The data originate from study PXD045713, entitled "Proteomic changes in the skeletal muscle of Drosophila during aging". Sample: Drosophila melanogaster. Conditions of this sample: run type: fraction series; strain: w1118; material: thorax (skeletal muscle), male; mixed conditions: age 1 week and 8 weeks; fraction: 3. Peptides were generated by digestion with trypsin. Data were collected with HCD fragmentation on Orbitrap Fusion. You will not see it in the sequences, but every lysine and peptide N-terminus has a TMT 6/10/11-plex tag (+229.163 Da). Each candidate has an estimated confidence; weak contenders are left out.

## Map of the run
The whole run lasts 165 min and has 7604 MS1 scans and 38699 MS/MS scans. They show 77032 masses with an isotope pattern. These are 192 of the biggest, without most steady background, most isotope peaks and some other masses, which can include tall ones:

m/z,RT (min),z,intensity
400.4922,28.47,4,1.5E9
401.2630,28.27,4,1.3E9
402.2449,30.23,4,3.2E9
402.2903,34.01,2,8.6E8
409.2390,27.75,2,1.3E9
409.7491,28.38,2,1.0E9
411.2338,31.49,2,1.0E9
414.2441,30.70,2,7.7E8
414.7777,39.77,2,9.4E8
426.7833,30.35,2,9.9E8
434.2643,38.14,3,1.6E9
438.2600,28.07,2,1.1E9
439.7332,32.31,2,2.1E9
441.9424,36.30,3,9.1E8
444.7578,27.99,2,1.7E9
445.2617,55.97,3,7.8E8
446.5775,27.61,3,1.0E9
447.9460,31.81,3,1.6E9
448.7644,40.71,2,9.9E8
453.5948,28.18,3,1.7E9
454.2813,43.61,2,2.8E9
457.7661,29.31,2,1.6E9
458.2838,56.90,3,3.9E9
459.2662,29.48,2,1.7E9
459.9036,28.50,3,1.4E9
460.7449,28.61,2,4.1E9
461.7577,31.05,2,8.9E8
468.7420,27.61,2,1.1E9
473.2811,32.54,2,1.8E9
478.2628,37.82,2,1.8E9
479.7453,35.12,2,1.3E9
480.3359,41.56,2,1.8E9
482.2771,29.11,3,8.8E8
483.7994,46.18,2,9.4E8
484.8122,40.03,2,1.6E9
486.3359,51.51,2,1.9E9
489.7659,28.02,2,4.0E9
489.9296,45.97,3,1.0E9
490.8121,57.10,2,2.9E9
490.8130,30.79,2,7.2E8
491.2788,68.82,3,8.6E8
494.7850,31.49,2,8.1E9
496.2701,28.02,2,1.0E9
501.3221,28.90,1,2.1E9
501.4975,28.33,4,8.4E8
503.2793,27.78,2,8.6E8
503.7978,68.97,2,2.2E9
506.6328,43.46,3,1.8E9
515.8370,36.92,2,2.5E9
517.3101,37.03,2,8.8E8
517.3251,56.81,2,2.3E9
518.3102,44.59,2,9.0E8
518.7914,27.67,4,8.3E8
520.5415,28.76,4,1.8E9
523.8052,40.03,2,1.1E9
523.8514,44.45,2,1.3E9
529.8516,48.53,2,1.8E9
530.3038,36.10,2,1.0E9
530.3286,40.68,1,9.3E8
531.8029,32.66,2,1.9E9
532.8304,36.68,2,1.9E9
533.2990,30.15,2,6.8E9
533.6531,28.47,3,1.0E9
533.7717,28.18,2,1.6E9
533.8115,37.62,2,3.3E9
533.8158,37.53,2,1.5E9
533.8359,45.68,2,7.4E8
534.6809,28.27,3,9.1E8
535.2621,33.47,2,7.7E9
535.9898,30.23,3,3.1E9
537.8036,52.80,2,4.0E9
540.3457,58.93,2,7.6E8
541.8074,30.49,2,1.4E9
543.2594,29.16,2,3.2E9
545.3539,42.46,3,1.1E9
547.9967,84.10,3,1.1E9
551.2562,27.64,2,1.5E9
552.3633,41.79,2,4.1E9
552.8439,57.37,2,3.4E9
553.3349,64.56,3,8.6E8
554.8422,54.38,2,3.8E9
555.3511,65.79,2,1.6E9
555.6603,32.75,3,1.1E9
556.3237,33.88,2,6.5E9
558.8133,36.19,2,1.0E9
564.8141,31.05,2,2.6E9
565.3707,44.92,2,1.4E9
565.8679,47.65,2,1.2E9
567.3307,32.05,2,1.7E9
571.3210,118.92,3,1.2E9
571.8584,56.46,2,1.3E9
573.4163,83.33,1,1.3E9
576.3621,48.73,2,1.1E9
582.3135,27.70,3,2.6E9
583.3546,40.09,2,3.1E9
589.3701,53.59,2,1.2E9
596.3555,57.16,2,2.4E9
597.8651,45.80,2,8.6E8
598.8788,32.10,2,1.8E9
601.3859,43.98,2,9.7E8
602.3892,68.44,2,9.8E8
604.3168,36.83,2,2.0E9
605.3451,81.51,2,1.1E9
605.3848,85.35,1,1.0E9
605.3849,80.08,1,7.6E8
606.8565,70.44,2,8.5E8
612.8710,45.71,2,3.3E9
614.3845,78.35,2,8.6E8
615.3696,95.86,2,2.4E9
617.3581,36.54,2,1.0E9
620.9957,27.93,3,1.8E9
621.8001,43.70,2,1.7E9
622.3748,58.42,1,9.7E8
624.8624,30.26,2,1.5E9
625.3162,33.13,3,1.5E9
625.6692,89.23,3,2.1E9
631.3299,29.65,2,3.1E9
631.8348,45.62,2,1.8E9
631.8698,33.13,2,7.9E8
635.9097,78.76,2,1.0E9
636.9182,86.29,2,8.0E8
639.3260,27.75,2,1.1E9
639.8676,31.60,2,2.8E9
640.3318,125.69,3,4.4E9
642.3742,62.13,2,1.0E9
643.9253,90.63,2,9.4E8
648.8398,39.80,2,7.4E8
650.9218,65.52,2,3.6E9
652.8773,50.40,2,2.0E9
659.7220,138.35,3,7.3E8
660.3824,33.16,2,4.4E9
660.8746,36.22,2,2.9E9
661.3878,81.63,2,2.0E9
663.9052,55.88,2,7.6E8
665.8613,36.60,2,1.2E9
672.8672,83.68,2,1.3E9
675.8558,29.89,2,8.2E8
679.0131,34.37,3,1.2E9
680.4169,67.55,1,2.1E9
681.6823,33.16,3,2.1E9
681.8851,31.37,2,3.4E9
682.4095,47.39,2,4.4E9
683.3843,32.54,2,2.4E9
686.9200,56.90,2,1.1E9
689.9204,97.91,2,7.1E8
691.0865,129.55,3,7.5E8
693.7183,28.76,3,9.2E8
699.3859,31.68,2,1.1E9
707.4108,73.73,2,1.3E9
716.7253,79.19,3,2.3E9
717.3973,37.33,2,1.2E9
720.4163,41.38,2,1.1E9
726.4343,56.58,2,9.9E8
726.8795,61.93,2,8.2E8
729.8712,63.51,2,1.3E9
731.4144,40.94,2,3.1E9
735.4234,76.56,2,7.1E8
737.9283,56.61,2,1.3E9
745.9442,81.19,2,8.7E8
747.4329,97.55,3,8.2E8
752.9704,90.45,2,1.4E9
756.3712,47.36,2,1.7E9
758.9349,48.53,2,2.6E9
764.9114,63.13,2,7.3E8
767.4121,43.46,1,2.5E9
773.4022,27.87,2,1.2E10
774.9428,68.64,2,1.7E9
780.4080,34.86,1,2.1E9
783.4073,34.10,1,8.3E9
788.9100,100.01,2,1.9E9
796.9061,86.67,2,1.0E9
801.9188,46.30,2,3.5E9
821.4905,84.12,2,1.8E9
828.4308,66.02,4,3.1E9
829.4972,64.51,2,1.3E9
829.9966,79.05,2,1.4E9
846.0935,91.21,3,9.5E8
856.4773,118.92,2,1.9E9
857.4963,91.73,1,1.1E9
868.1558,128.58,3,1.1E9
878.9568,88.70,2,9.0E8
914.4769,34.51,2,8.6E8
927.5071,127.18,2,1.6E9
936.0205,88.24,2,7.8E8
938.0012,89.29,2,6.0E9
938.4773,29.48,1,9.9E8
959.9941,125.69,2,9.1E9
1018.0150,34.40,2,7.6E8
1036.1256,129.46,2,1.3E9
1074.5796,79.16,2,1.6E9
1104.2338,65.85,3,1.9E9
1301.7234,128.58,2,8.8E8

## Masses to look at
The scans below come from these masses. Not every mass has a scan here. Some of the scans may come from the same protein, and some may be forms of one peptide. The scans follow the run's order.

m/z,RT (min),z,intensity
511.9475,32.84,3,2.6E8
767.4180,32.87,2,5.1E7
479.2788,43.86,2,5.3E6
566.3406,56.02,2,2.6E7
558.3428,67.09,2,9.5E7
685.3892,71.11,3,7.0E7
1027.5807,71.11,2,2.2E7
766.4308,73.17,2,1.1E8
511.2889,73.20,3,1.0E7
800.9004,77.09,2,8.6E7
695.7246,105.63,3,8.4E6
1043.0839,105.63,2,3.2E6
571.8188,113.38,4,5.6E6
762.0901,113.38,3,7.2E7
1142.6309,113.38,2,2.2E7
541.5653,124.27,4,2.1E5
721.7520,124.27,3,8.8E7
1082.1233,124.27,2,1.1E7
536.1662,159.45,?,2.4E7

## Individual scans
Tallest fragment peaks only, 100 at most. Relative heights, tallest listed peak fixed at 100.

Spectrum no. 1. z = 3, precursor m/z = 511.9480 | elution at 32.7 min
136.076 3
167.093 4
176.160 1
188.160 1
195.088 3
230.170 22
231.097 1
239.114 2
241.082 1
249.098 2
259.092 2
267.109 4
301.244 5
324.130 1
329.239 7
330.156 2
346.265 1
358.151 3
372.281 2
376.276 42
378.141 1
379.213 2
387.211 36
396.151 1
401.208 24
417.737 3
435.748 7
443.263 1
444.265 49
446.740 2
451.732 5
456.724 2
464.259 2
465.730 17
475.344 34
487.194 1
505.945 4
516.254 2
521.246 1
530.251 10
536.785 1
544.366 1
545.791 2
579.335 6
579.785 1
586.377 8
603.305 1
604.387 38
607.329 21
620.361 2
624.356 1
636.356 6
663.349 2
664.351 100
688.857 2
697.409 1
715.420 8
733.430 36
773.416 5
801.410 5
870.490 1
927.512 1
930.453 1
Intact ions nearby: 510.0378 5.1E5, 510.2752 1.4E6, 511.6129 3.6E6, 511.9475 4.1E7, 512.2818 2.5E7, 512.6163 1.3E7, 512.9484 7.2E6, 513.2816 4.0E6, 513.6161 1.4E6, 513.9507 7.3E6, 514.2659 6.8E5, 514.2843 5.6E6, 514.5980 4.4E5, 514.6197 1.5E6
Proposed peptide: VDYGHEEVK
Confidence: 0.99
Ion assignments:
376.276  y1
475.344  y2
604.387  y3
733.430  y4
870.490  y5
435.748  y5(2+)
927.512  y6
464.259  y6(2+)
545.791  y7(2+)
603.305  y8(2+)
329.239  b1
444.265  b2
607.329  b3
664.351  b4
801.410  b5
401.208  b5(2+)
930.453  b6
465.730  b6(2+)
530.251  b7(2+)
579.785  b8(2+)
586.377  y3-H2O
715.420  y4-H2O
536.785  y7-H2O(2+)
456.724  b6-H2O(2+)
521.246  b7-H2O(2+)
301.244  a1
579.335  a3
636.356  a4
773.416  a5
505.945  p-H2O(3+)
167.093  int GH-CO
195.088  int GH
231.097  int EE-CO
239.114  int HE-CO
241.082  int EE-H2O
249.098  int HE-H2O
259.092  int EE
267.109  int HE
324.130  int GHE
358.151  int YGH
378.141  int HEE-H2O
396.151  int HEE
487.194  int YGHE
136.076  imm. Y
230.170  whole tag

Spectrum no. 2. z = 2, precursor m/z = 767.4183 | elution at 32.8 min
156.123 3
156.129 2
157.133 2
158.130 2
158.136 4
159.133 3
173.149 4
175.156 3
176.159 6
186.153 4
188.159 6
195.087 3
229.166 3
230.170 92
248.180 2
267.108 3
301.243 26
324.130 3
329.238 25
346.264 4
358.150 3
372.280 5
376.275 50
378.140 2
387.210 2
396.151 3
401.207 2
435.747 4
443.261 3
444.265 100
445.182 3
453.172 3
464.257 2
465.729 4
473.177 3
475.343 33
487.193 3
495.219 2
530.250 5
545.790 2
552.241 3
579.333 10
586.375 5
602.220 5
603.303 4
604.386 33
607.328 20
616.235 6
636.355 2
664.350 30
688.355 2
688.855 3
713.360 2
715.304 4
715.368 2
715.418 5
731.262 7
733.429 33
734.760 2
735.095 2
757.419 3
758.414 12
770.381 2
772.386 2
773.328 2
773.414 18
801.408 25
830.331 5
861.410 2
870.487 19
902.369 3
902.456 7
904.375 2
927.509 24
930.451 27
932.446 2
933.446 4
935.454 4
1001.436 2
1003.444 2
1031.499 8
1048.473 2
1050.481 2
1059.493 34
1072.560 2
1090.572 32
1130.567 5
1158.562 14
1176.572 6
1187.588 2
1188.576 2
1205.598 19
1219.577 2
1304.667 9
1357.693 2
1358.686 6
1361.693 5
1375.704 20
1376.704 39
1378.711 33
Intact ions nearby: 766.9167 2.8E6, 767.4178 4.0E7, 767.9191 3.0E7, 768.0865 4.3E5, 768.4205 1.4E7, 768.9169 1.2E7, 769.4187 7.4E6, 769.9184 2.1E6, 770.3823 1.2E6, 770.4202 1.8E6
The same neutral mass as scan 1, at another charge and at about the same time. Recurring here: scan 1's y3, y4, y5, y5(2+), y6, y6(2+), y7(2+) and y8(2+).
Proposed peptide: VDYGHEEVK
Confidence: 0.99
Ion assignments:
376.275  y1
475.343  y2
604.386  y3
733.429  y4
870.487  y5
435.747  y5(2+)
927.509  y6
464.257  y6(2+)
1090.572  y7
545.790  y7(2+)
1205.598  y8
603.303  y8(2+)
329.238  b1
444.265  b2
607.328  b3
664.350  b4
801.408  b5
401.207  b5(2+)
930.451  b6
465.729  b6(2+)
1059.493  b7
530.250  b7(2+)
1158.562  b8
586.375  y3-H2O
715.418  y4-H2O
1072.560  y7-H2O
1187.588  y8-H2O
1188.576  y8-NH3
301.243  a1
579.333  a3
636.355  a4
773.414  a5
902.456  a6
1031.499  a7
1130.567  a8
758.414  p-H2O(2+)
195.087  int GH
267.108  int HE
324.130  int GHE
358.150  int YGH
378.140  int HEE-H2O
396.151  int HEE
453.172  int GHEE
473.177  int DYGH
487.193  int YGHE
495.219  int HEEV
230.170  whole tag

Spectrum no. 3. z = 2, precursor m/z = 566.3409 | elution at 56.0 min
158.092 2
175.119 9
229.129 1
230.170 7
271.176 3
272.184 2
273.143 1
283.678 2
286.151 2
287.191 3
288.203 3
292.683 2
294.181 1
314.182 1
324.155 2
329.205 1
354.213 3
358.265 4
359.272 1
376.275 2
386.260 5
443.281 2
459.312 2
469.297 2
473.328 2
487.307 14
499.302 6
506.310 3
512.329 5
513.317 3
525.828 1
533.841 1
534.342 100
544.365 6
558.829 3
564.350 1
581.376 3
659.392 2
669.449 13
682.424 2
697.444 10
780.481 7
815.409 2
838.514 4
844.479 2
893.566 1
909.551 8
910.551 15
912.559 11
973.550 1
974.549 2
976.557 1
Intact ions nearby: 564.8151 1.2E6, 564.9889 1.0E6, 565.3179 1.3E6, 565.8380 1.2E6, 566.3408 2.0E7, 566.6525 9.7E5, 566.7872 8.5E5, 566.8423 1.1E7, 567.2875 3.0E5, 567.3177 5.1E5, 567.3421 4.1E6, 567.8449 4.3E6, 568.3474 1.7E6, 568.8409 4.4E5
Proposed peptide: GVTPIM(+15.99)LR
Confidence: 0.99
Ion assignments:
175.119  y1
288.203  y2
287.191  b1
386.260  b2
487.307  b3
697.444  b5
844.479  b6
158.092  y1-NH3
271.176  y2-NH3
581.376  y5-CH4SO
682.424  y6-CH4SO
469.297  b3-H2O
780.481  b6-CH4SO
893.566  b7-CH4SO
358.265  a2
459.312  a3
669.449  a5
534.342  p-CH4SO(2+)
230.170  whole tag

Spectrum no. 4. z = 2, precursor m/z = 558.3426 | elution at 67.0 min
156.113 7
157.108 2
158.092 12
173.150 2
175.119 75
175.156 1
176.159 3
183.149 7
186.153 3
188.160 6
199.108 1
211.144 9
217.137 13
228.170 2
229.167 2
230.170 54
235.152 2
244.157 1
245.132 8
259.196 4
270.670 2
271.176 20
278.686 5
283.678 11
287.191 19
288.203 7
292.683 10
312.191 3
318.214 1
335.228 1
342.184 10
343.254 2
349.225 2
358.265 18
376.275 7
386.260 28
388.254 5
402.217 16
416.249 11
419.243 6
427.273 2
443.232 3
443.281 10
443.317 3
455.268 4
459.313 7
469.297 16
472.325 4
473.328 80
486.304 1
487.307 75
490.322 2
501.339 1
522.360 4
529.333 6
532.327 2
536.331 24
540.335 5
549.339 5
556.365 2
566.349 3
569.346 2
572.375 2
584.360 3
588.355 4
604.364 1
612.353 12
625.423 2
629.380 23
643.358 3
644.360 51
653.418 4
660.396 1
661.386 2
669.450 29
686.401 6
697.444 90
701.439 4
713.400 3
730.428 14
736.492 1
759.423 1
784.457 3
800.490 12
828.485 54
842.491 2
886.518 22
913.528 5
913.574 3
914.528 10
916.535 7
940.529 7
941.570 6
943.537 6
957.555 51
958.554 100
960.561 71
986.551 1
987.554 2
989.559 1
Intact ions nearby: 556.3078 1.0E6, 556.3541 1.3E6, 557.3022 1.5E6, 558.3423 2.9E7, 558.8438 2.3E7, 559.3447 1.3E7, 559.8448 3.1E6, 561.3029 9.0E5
Compared with scan 3, the neutral mass is about 16.00 Da lighter. Shared peaks include that scan's b1, b2, b3, b5, y1 and y2. Shifted by that mass: scan 3's b6 to 828.485.
Proposed peptide: GVTPIMLR
Confidence: 0.99
Ion assignments:
175.119  y1
288.203  y2
419.243  y3
532.327  y4
629.380  y5
730.428  y6
287.191  b1
386.260  b2
487.307  b3
584.360  b4
697.444  b5
828.485  b6
941.570  b7
157.108  y1-H2O
158.092  y1-NH3
271.176  y2-NH3
402.217  y3-NH3
612.353  y5-NH3
713.400  y6-NH3
469.297  b3-H2O
566.349  b4-H2O
259.196  a1
358.265  a2
459.313  a3
556.365  a4
669.450  a5
800.490  a6
913.574  a7
549.339  p-H2O(2+)
183.149  int PI-CO
199.108  int TP
211.144  int PI
217.137  int IM-CO
245.132  int IM
312.191  int TPI
342.184  int PIM
443.232  int TPIM
455.268  int PIML
230.170  whole tag

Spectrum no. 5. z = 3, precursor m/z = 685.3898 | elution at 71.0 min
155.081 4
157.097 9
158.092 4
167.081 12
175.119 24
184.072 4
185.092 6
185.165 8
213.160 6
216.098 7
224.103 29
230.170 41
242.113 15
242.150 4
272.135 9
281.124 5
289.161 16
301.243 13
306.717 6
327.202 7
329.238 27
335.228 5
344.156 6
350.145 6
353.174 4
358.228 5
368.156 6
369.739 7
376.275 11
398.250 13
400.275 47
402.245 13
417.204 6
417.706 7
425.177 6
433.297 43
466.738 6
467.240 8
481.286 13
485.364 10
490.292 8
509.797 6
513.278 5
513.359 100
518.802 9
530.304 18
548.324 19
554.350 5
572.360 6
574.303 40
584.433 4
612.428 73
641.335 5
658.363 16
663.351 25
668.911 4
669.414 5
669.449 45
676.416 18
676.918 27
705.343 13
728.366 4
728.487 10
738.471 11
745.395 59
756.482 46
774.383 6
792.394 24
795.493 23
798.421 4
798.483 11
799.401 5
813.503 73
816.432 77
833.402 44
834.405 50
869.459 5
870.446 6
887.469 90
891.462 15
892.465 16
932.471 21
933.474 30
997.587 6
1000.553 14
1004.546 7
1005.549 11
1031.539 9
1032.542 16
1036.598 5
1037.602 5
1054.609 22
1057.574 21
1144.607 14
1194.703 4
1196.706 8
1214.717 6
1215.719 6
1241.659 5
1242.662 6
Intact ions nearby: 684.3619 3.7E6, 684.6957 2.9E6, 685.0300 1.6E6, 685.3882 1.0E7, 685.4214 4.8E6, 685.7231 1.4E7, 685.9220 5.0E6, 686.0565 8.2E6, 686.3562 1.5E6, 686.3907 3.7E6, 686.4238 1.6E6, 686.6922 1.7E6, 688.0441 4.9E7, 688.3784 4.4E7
Proposed peptide: VAIVGSGPSGLAASQQLNR
Confidence: 0.99
Ion assignments:
175.119  y1
289.161  y2
402.245  y3
530.304  y4
658.363  y5
745.395  y6
816.432  y7
887.469  y8
1000.553  y9
1057.574  y10
1144.607  y11
1241.659  y12
329.238  b1
400.275  b2
513.359  b3
612.428  b4
669.449  b5
756.482  b6
813.503  b7
997.587  b9
1054.609  b10
158.092  y1-NH3
272.135  y2-NH3
513.278  y4-NH3
641.335  y5-NH3
728.366  y6-NH3
798.421  y7-H2O
799.401  y7-NH3
869.459  y8-H2O
870.446  y8-NH3
738.471  b6-H2O
795.493  b7-H2O
1036.598  b10-H2O
301.243  a1
485.364  a3
584.433  a4
728.487  a6
155.081  int GP
157.097  int VG
167.081  int PS-H2O
185.092  int PS
185.165  int IV-CO
213.160  int IV
216.098  int SQ
224.103  int SGP-H2O
242.113  int SGP
242.150  int QL
344.156  int SQQ
230.170  whole tag
1037.602  b10-H2O iso1
1242.662  y12 iso1
Likely also present: QTDM(+15.99)QVVIVEDDGK, 3+, precursor 684.36. Ions: y1 376.275, y2 433.297, y3 548.324, b3 574.303, y4 663.351, y5 792.394, y6 891.462, y7 1004.546

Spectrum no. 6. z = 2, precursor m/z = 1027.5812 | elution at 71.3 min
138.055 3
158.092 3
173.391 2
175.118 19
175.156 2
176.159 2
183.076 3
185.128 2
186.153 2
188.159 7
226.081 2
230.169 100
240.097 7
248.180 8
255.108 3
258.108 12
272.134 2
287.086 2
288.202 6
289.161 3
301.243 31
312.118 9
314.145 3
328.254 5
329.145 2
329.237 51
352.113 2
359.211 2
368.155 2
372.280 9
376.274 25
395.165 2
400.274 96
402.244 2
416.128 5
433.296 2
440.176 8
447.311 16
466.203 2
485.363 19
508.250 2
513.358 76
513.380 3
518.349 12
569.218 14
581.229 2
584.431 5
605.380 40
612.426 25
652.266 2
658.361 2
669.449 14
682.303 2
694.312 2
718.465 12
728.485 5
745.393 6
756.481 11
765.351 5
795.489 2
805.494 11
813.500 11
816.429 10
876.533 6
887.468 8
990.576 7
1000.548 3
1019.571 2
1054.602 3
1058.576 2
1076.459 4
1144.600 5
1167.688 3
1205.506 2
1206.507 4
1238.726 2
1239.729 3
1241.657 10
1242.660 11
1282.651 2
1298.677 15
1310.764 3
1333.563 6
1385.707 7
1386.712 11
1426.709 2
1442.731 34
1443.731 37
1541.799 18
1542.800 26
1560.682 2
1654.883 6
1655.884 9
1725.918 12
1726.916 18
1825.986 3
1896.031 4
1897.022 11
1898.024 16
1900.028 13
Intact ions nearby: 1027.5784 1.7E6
The same neutral mass as scan 5, at another charge and at about the same time. Recurring here: that scan's y3, y5, y6, y7, y8, y9, y11 and y12.
Proposed peptide: VAIVGSGPSGLAASQQLNR
Confidence: 0.99
Ion assignments:
175.118  y1
289.161  y2
402.244  y3
658.361  y5
745.393  y6
816.429  y7
887.468  y8
1000.548  y9
1144.600  y11
1241.657  y12
1298.677  y13
1385.707  y14
1442.731  y15
1541.799  y16
1654.883  y17
1725.918  y18
329.237  b1
400.274  b2
513.358  b3
612.426  b4
669.449  b5
756.481  b6
813.500  b7
1054.602  b10
1167.688  b11
1238.726  b12
158.092  y1-NH3
272.134  y2-NH3
795.489  b7-H2O
301.243  a1
372.280  a2
485.363  a3
584.431  a4
728.485  a6
185.128  int AI
329.145  int SGPS
230.169  whole tag
1239.729  b12 iso1
1242.660  y12 iso1
1386.712  y14 iso1
1443.731  y15 iso1
1542.800  y16 iso1
1655.884  y17 iso1
1726.916  y18 iso1

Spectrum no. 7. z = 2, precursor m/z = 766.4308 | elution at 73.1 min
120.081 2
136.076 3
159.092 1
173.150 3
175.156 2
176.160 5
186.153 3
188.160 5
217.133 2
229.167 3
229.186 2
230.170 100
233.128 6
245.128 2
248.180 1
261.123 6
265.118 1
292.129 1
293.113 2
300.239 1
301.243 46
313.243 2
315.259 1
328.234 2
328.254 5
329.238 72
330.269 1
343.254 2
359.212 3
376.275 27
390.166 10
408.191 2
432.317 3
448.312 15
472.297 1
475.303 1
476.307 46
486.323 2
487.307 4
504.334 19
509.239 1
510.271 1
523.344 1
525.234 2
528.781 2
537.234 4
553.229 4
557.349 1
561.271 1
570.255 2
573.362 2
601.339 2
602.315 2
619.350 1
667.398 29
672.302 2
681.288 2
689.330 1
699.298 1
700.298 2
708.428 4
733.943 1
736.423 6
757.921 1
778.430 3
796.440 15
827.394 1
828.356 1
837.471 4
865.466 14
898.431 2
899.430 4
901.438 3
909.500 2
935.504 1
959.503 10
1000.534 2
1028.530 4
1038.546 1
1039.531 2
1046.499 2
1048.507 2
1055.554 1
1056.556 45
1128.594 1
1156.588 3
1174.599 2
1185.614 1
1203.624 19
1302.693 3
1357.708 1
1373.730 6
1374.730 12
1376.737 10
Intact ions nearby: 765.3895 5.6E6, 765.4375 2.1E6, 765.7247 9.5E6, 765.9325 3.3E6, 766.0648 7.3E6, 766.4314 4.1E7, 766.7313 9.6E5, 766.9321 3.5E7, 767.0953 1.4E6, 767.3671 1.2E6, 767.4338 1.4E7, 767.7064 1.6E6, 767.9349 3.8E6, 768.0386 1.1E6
Proposed peptide: VFPYEYQK
Confidence: 0.99
Ion assignments:
376.275  y1
504.334  y2
667.398  y3
796.440  y4
959.503  y5
1056.556  y6
528.781  y6(2+)
1203.624  y7
602.315  y7(2+)
329.238  b1
476.307  b2
573.362  b3
736.423  b4
865.466  b5
1028.530  b6
1156.588  b7
486.323  y2-H2O
487.307  y2-NH3
778.430  y4-H2O
1038.546  y6-H2O
1039.531  y6-NH3
1185.614  y7-H2O
301.243  a1
448.312  a2
708.428  a4
837.471  a5
1000.534  a6
1128.594  a7
757.921  p-NH3(2+)
217.133  int FP-CO
233.128  int PY-CO
245.128  int FP
261.123  int PY
265.118  int YE-CO
292.129  int YQ
293.113  int YE
390.166  int PYE
408.191  int FPY
537.234  int FPYE
553.229  int PYEY
681.288  int PYEYQ
120.081  imm. F
136.076  imm. Y
230.170  whole tag

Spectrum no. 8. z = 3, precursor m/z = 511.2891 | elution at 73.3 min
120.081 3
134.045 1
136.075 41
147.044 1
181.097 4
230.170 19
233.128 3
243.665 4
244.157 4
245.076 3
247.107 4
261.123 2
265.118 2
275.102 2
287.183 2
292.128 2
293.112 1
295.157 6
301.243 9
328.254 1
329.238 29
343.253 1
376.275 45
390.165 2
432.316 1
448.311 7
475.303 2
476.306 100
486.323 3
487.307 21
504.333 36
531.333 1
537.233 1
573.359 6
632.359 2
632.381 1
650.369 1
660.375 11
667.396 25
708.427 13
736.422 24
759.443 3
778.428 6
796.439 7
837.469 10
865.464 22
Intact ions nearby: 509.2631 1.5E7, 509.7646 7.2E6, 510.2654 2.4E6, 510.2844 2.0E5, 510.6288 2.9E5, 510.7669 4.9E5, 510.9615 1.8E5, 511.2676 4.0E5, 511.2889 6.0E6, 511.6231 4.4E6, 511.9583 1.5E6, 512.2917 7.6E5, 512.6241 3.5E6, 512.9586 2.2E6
The same neutral mass as scan 7, at another charge and at about the same time. Shared peaks include that scan's b2, b3, b4, b5, y1, y2, y3 and y4.
Proposed peptide: VFPYEYQK
Confidence: 0.99
Ion assignments:
376.275  y1
504.333  y2
667.396  y3
796.439  y4
329.238  b1
476.306  b2
573.359  b3
736.422  b4
865.464  b5
486.323  y2-H2O
487.307  y2-NH3
244.157  y2-NH3(2+)
650.369  y3-NH3
778.428  y4-H2O
301.243  a1
448.311  a2
708.427  a4
837.469  a5
233.128  int PY-CO
261.123  int PY
265.118  int YE-CO
275.102  int YE-H2O
292.128  int YQ
293.112  int YE
390.165  int PYE
537.233  int FPYE
120.081  imm. F
136.075  imm. Y
230.170  whole tag

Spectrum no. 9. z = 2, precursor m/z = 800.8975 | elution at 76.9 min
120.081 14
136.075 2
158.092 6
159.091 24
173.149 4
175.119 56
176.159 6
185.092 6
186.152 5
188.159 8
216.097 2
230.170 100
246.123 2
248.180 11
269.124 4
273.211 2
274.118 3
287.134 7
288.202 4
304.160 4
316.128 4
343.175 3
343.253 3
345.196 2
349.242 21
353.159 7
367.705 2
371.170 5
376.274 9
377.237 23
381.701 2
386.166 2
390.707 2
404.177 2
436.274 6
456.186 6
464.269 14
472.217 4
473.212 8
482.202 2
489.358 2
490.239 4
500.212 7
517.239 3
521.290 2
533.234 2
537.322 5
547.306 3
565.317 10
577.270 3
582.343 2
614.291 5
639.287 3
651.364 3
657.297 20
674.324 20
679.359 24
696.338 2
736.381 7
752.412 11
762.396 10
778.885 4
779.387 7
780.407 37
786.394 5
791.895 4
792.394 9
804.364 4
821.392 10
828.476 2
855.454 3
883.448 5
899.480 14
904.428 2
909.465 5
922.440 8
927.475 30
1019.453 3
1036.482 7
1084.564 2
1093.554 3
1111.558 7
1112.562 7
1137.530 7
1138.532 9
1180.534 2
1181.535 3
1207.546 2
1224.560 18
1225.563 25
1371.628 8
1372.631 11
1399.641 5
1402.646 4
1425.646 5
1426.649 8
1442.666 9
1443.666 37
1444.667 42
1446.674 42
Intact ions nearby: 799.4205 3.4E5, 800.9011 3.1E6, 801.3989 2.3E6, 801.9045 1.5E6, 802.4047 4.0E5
Proposed peptide: FSTNTFPSWER
Confidence: 0.99
Ion assignments:
175.119  y1
304.160  y2
490.239  y3
577.270  y4
674.324  y5
821.392  y6
922.440  y7
1036.482  y8
1137.530  y9
1224.560  y10
377.237  b1
464.269  b2
565.317  b3
679.359  b4
780.407  b5
927.475  b6
1111.558  b8
158.092  y1-NH3
287.134  y2-NH3
473.212  y3-NH3
657.297  y5-NH3
804.364  y6-NH3
904.428  y7-H2O
1019.453  y8-NH3
547.306  b3-H2O
762.396  b5-H2O
909.465  b6-H2O
1093.554  b8-H2O
349.242  a1
436.274  a2
537.322  a3
651.364  a4
752.412  a5
899.480  a6
791.895  p-H2O(2+)
792.394  p-NH3(2+)
185.092  int PS
216.097  int TN
246.123  int SW-CO
274.118  int SW
316.128  int WE
353.159  int PSW-H2O
371.170  int PSW
404.177  int STNT
500.212  int PSWE
120.081  imm. F
159.091  imm. W
230.170  whole tag
1112.562  b8 iso1
1138.532  y9 iso1
1225.563  y10 iso1

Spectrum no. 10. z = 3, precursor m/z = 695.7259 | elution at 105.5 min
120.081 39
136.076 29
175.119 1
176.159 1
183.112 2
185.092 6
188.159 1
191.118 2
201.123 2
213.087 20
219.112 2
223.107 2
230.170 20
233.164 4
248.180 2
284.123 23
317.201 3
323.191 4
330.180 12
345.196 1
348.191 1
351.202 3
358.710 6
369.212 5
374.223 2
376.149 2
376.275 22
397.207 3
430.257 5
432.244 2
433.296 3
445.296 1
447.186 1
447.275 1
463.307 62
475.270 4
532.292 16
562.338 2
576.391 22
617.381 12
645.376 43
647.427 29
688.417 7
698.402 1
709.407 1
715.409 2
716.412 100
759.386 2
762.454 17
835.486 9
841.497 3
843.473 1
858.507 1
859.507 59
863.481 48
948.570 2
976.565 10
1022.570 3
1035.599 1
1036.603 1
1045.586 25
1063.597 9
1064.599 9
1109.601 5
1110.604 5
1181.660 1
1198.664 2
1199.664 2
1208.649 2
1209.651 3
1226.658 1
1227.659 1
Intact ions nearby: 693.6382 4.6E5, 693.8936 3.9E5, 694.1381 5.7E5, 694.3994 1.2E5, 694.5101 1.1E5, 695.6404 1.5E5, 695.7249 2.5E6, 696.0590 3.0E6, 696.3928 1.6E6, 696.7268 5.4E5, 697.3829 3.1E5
Proposed peptide: SGTGLAFISYPDAISK
Confidence: 0.99
Ion assignments:
376.275  y1
463.307  y2
576.391  y3
647.427  y4
762.454  y5
859.507  y6
430.257  y6(2+)
1022.570  y7
1109.601  y8
317.201  b1
374.223  b2
475.270  b3
532.292  b4
645.376  b5
716.412  b6
863.481  b7
976.565  b8
1063.597  b9
1226.658  b10
445.296  y2-H2O
841.497  y6-H2O
698.402  b6-H2O
1045.586  b9-H2O
1208.649  b10-H2O
447.275  a3
617.381  a5
688.417  a6
835.486  a7
948.570  a8
1035.599  a9
1198.664  a10
183.112  int IS-H2O
185.092  int PD-CO
191.118  int AF-CO
201.123  int IS
213.087  int PD
219.112  int AF
284.123  int PDA
330.180  int FIS-H2O
348.191  int FIS
376.149  int YPD
397.207  int PDAI
447.186  int YPDA
120.081  imm. F
136.076  imm. Y
230.170  whole tag
1036.603  a9 iso1
1064.599  b9 iso1
1110.604  y8 iso1
1199.664  a10 iso1
1209.651  b10-H2O iso1
1227.659  b10 iso1

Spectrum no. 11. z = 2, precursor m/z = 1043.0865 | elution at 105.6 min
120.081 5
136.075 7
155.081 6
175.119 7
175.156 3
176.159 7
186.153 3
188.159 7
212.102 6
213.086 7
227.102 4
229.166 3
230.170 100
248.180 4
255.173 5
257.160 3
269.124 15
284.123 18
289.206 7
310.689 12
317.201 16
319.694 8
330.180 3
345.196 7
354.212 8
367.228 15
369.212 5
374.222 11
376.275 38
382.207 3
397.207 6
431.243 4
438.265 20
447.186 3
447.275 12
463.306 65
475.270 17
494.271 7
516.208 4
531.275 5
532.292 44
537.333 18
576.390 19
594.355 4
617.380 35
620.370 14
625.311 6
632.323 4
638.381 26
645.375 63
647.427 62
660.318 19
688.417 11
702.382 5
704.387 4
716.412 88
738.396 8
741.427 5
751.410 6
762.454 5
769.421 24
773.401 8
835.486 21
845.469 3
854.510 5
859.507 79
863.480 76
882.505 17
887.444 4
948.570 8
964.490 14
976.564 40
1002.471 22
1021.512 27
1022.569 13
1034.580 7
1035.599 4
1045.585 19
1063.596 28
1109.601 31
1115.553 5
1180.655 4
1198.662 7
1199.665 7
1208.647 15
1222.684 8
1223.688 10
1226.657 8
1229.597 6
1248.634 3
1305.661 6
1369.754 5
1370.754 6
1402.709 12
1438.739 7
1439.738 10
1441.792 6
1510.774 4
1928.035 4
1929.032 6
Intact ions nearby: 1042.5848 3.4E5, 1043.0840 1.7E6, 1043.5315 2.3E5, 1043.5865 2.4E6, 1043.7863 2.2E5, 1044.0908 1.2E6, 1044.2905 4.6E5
The same neutral mass as scan 10, at another charge and at about the same time. Shared peaks include scan 10's y1, y2, y3, y4, y5, y6, y7 and y8.
Proposed peptide: SGTGLAFISYPDAISK
Confidence: 0.99
Ion assignments:
376.275  y1
463.306  y2
576.390  y3
647.427  y4
762.454  y5
859.507  y6
1022.569  y7
1109.601  y8
1222.684  y9
1369.754  y10
317.201  b1
374.222  b2
475.270  b3
532.292  b4
645.375  b5
716.412  b6
863.480  b7
976.564  b8
1063.596  b9
1226.657  b10
1438.739  b12
845.469  b7-H2O
1045.585  b9-H2O
1208.647  b10-H2O
289.206  a1
447.275  a3
617.380  a5
688.417  a6
835.486  a7
948.570  a8
1035.599  a9
1198.662  a10
213.086  int PD
284.123  int PDA
397.207  int PDAI
447.186  int YPDA
120.081  imm. F
136.075  imm. Y
230.170  whole tag
1199.665  a10 iso1
1223.688  y9 iso1
1370.754  y10 iso1
1439.738  b12 iso1

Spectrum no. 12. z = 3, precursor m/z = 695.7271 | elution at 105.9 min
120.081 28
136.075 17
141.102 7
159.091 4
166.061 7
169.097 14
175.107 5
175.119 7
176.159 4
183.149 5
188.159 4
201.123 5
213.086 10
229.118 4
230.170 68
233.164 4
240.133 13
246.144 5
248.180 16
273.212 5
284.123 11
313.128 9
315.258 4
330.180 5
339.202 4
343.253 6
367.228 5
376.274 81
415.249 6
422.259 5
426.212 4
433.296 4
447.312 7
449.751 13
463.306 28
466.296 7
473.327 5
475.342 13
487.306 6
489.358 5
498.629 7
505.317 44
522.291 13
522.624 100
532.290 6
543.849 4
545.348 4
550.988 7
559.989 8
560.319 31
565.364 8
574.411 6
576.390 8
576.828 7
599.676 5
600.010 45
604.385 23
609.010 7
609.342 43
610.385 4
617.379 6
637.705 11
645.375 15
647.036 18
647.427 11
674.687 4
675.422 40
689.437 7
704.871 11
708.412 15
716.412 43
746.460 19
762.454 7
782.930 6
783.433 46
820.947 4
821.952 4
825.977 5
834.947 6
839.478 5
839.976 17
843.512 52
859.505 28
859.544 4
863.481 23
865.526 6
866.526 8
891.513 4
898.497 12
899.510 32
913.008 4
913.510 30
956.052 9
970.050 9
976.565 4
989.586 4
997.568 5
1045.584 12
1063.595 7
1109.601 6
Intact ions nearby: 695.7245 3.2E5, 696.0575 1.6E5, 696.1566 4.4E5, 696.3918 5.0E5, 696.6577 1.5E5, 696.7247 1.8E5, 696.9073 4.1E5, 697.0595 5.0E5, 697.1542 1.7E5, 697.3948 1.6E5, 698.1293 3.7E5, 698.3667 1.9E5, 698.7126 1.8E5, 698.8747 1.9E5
The same neutral mass as scan 11, in a different charge state and at about the same time. Shared peaks include scan 11's b9, y1, y2, y3, y4, y5, y6 and y8.
Proposed peptide: SGTGLAFISYPDAISK
Confidence: 0.99
Ion assignments:
376.274  y1
463.306  y2
576.390  y3
647.427  y4
762.454  y5
859.505  y6
1109.601  y8
532.290  b4
645.375  b5
716.412  b6
863.481  b7
976.565  b8
1063.595  b9
1045.584  b9-H2O
617.379  a5
284.123  int PDA
120.081  imm. F
136.075  imm. Y
230.170  whole tag

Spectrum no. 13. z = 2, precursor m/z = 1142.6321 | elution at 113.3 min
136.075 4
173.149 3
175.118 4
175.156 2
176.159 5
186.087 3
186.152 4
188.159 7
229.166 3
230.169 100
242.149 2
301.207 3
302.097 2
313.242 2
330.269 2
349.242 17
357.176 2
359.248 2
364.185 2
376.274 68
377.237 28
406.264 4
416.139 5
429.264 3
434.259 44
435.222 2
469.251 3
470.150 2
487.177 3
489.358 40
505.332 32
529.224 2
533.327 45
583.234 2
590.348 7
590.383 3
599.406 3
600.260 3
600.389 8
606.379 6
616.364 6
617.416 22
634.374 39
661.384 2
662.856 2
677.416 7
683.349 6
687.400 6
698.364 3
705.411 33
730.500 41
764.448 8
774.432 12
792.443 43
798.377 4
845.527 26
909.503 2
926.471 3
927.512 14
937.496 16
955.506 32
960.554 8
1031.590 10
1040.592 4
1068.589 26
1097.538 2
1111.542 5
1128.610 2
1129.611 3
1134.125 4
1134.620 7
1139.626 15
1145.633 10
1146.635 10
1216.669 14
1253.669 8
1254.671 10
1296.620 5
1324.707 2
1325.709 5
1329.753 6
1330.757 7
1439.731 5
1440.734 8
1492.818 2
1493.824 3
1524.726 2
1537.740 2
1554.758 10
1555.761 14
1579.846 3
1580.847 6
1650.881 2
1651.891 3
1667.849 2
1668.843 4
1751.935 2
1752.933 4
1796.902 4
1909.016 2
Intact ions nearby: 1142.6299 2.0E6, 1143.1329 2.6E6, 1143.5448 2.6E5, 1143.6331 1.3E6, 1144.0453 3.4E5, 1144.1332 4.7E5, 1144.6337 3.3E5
Proposed peptide: FGVTASYLANADDLQIK
Confidence: 0.99
Ion assignments:
376.274  y1
489.358  y2
617.416  y3
730.500  y4
845.527  y5
960.554  y6
1031.590  y7
1145.633  y8
1216.669  y9
1329.753  y10
1492.818  y11
1579.846  y12
1650.881  y13
1751.935  y14
377.237  b1
434.259  b2
533.327  b3
634.374  b4
705.411  b5
792.443  b6
955.506  b7
1068.589  b8
1139.626  b9
1253.669  b10
1324.707  b11
1439.731  b12
1554.758  b13
1667.849  b14
359.248  y1-NH3
599.406  y3-H2O
600.389  y3-NH3
1128.610  y8-NH3
616.364  b4-H2O
687.400  b5-H2O
774.432  b6-H2O
937.496  b7-H2O
1537.740  b13-NH3
349.242  a1
406.264  a2
505.332  a3
606.379  a4
677.416  a5
764.448  a6
927.512  a7
1040.592  a8
1134.125  p-NH3(2+)
186.087  int AN
242.149  int LQ
302.097  int ADD
357.176  int DLQ
364.185  int SYL
416.139  int NADD
435.222  int ASYL
136.075  imm. Y
230.169  whole tag
1129.611  y8-NH3 iso1
1134.620  p-NH3(2+) iso1
1146.635  y8 iso1
1254.671  b10 iso1
1330.757  y10 iso1
1440.734  b12 iso1
1493.824  y11 iso1
1555.761  b13 iso1
1580.847  y12 iso1
1651.891  y13 iso1
1668.843  b14 iso1
1752.933  y14 iso1

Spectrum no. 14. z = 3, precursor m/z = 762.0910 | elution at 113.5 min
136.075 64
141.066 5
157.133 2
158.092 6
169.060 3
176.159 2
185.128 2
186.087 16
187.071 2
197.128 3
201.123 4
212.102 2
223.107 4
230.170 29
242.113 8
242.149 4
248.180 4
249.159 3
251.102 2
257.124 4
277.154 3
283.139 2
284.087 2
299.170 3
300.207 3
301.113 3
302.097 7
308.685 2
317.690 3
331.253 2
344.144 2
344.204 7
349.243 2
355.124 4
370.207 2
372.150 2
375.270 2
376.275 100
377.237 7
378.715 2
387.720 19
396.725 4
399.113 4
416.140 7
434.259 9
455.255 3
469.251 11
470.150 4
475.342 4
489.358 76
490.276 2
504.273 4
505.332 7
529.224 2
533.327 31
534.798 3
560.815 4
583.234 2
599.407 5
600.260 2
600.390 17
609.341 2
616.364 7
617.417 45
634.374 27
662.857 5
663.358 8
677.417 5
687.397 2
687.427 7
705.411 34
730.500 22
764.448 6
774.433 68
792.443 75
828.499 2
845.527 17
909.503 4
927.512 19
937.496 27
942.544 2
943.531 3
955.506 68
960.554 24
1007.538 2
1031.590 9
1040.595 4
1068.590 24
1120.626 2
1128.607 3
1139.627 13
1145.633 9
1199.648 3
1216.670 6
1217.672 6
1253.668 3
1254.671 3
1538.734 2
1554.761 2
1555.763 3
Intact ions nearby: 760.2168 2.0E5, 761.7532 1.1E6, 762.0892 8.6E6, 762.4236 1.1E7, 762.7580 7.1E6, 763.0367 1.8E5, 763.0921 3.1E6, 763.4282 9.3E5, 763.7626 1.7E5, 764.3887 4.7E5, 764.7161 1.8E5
Same neutral mass as scan 13, in a different charge state and at about the same time. Shared peaks include scan 13's y2, y3, y4, y5, y6, y7, y8 and y9.
Proposed peptide: FGVTASYLANADDLQIK
Confidence: 0.99
Ion assignments:
376.275  y1
489.358  y2
617.417  y3
730.500  y4
845.527  y5
960.554  y6
1031.590  y7
1145.633  y8
1216.670  y9
377.237  b1
434.259  b2
533.327  b3
634.374  b4
705.411  b5
792.443  b6
955.506  b7
1068.590  b8
1139.627  b9
1253.668  b10
1554.761  b13
599.407  y3-H2O
600.390  y3-NH3
828.499  y5-NH3
942.544  y6-H2O
943.531  y6-NH3
1128.607  y8-NH3
1199.648  y9-NH3
616.364  b4-H2O
687.397  b5-H2O
774.433  b6-H2O
937.496  b7-H2O
349.243  a1
505.332  a3
677.417  a5
764.448  a6
927.512  a7
1040.595  a8
157.133  int LA-CO
158.092  int AN-CO
185.128  int LA
186.087  int AN
187.071  int AD
201.123  int VT
223.107  int SY-CO
242.149  int LQ
249.159  int YL-CO
251.102  int SY
257.124  int ANA
277.154  int YL
299.170  int LAN
301.113  int NAD
302.097  int ADD
344.144  int DDL
370.207  int LANA
372.150  int ANAD
416.140  int NADD
136.075  imm. Y
230.170  whole tag
1217.672  y9 iso1
1254.671  b10 iso1
1555.763  b13 iso1

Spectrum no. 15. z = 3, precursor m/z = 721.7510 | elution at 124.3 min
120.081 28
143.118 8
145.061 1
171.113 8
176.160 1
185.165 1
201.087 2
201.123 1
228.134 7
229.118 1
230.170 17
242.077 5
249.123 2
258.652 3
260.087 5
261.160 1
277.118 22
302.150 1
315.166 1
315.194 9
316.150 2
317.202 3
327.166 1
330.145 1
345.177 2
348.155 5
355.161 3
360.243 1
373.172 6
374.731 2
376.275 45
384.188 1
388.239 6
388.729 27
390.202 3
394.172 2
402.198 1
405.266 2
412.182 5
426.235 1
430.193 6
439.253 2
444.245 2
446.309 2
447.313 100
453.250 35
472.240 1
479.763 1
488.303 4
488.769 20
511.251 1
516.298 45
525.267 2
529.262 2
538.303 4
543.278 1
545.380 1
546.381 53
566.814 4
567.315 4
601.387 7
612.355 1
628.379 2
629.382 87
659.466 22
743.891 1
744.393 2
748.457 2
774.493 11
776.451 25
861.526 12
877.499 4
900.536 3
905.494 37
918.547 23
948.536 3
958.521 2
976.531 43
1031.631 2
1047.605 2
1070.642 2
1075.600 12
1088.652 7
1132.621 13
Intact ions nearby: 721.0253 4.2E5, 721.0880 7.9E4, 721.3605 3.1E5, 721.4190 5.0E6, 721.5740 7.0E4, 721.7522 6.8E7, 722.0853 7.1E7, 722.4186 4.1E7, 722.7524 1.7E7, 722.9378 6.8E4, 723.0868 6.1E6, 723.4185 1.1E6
Proposed peptide: SAQIFEAVGLGSDLVAK
Confidence: 0.99
Ion assignments:
376.275  y1
447.313  y2
546.381  y3
659.466  y4
774.493  y5
861.526  y6
918.547  y7
1031.631  y8
1088.652  y9
317.202  b1
388.239  b2
516.298  b3
629.382  b4
776.451  b5
905.494  b6
976.531  b7
1075.600  b8
1132.621  b9
900.536  y7-H2O
1070.642  y9-H2O
612.355  b4-NH3
958.521  b7-H2O
360.243  a2
488.303  a3
601.387  a4
748.457  a5
877.499  a6
948.536  a7
1047.605  a8
143.118  int AV-CO
145.061  int GS
171.113  int AV
201.087  int EA
201.123  int DL-CO
228.134  int AVG
229.118  int DL
242.077  int GSD-H2O
249.123  int FE-CO
260.087  int GSD
261.160  int IF
277.118  int FE
315.166  int GLGS
316.150  int SDL
330.145  int FEA-H2O
348.155  int FEA
373.172  int LGSD
390.202  int IFE
120.081  imm. F
230.170  whole tag

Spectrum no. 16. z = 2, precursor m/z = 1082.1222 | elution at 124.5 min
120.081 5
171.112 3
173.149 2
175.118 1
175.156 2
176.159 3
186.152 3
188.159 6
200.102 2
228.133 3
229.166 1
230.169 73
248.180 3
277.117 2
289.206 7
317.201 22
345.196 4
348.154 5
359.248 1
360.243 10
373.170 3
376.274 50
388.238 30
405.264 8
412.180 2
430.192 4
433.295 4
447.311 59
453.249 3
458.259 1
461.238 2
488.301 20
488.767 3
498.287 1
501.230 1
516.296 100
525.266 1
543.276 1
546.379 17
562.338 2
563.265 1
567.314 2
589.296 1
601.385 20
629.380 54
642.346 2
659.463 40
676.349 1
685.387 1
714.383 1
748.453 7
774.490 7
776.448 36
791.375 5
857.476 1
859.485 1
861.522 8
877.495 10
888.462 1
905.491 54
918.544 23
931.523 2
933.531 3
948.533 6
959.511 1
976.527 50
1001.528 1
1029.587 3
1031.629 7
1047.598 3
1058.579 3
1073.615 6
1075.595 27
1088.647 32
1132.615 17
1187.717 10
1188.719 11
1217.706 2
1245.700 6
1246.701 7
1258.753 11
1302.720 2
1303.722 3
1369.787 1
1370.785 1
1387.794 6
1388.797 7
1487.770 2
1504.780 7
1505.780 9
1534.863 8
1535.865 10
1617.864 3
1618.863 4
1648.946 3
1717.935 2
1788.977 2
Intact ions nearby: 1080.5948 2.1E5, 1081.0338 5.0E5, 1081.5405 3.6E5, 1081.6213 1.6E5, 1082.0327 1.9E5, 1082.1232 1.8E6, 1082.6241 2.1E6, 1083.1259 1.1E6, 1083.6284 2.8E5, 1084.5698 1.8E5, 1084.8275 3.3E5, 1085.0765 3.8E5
The same neutral mass as scan 15, in a different charge state and at about the same time. Recurring here: scan 15's y2, y3, y4, y5, y6, y7, y8 and y9.
Proposed peptide: SAQIFEAVGLGSDLVAK
Confidence: 0.99
Ion assignments:
376.274  y1
447.311  y2
546.379  y3
659.463  y4
774.490  y5
861.522  y6
918.544  y7
1031.629  y8
1088.647  y9
1187.717  y10
1258.753  y11
1387.794  y12
1534.863  y13
317.201  b1
388.238  b2
516.296  b3
629.380  b4
776.448  b5
905.491  b6
976.527  b7
1075.595  b8
1132.615  b9
1245.700  b10
1302.720  b11
1504.780  b13
1617.864  b14
359.248  y1-NH3
1369.787  y12-H2O
498.287  b3-H2O
888.462  b6-NH3
289.206  a1
360.243  a2
488.301  a3
601.385  a4
748.453  a5
877.495  a6
948.533  a7
1047.598  a8
1217.706  a10
1073.615  p-NH3(2+)
171.112  int AV
200.102  int AQ
228.133  int AVG
277.117  int FE
348.154  int FEA
373.170  int LGSD
461.238  int IFEA
120.081  imm. F
230.169  whole tag
1188.719  y10 iso1
1246.701  b10 iso1
1303.722  b11 iso1
1370.785  y12-H2O iso1
1388.797  y12 iso1
1505.780  b13 iso1
1535.865  y13 iso1
1618.863  b14 iso1

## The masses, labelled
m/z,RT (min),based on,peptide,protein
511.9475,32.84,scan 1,VDYGHEEVK,Glts
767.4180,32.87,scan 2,VDYGHEEVK,Glts
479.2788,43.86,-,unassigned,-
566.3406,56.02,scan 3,GVTPIM(+15.99)LR,colt
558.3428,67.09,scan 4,GVTPIMLR,colt
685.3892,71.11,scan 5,VAIVGSGPSGLAASQQLNR,Glts
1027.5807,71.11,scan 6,VAIVGSGPSGLAASQQLNR,Glts
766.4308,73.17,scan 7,VFPYEYQK,Glts
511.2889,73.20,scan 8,VFPYEYQK,Glts
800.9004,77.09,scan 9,FSTNTFPSWER,Glts
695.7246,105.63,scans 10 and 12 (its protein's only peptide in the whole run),SGTGLAFISYPDAISK,NAAT1 (rests on one peptide)
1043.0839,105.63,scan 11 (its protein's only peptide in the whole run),SGTGLAFISYPDAISK,NAAT1 (rests on one peptide)
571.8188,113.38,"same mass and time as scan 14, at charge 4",FGVTASYLANADDLQIK,Glts
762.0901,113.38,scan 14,FGVTASYLANADDLQIK,Glts
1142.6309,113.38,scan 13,FGVTASYLANADDLQIK,Glts
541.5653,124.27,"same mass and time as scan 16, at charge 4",SAQIFEAVGLGSDLVAK,Glts
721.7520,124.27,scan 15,SAQIFEAVGLGSDLVAK,Glts
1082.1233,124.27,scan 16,SAQIFEAVGLGSDLVAK,Glts
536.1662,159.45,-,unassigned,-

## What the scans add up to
- Scans 1, 2, 5, 6, 7, 8, 9, 13, 14, 15 and 16: 6 peptides of Glutamate synthase [NADH] (Glts, M9NFH8). These scans cover residues 295-305, 818-834, 1016-1032, 1563-1570, 1770-1788 and 1959-1967 of its 2115 residues.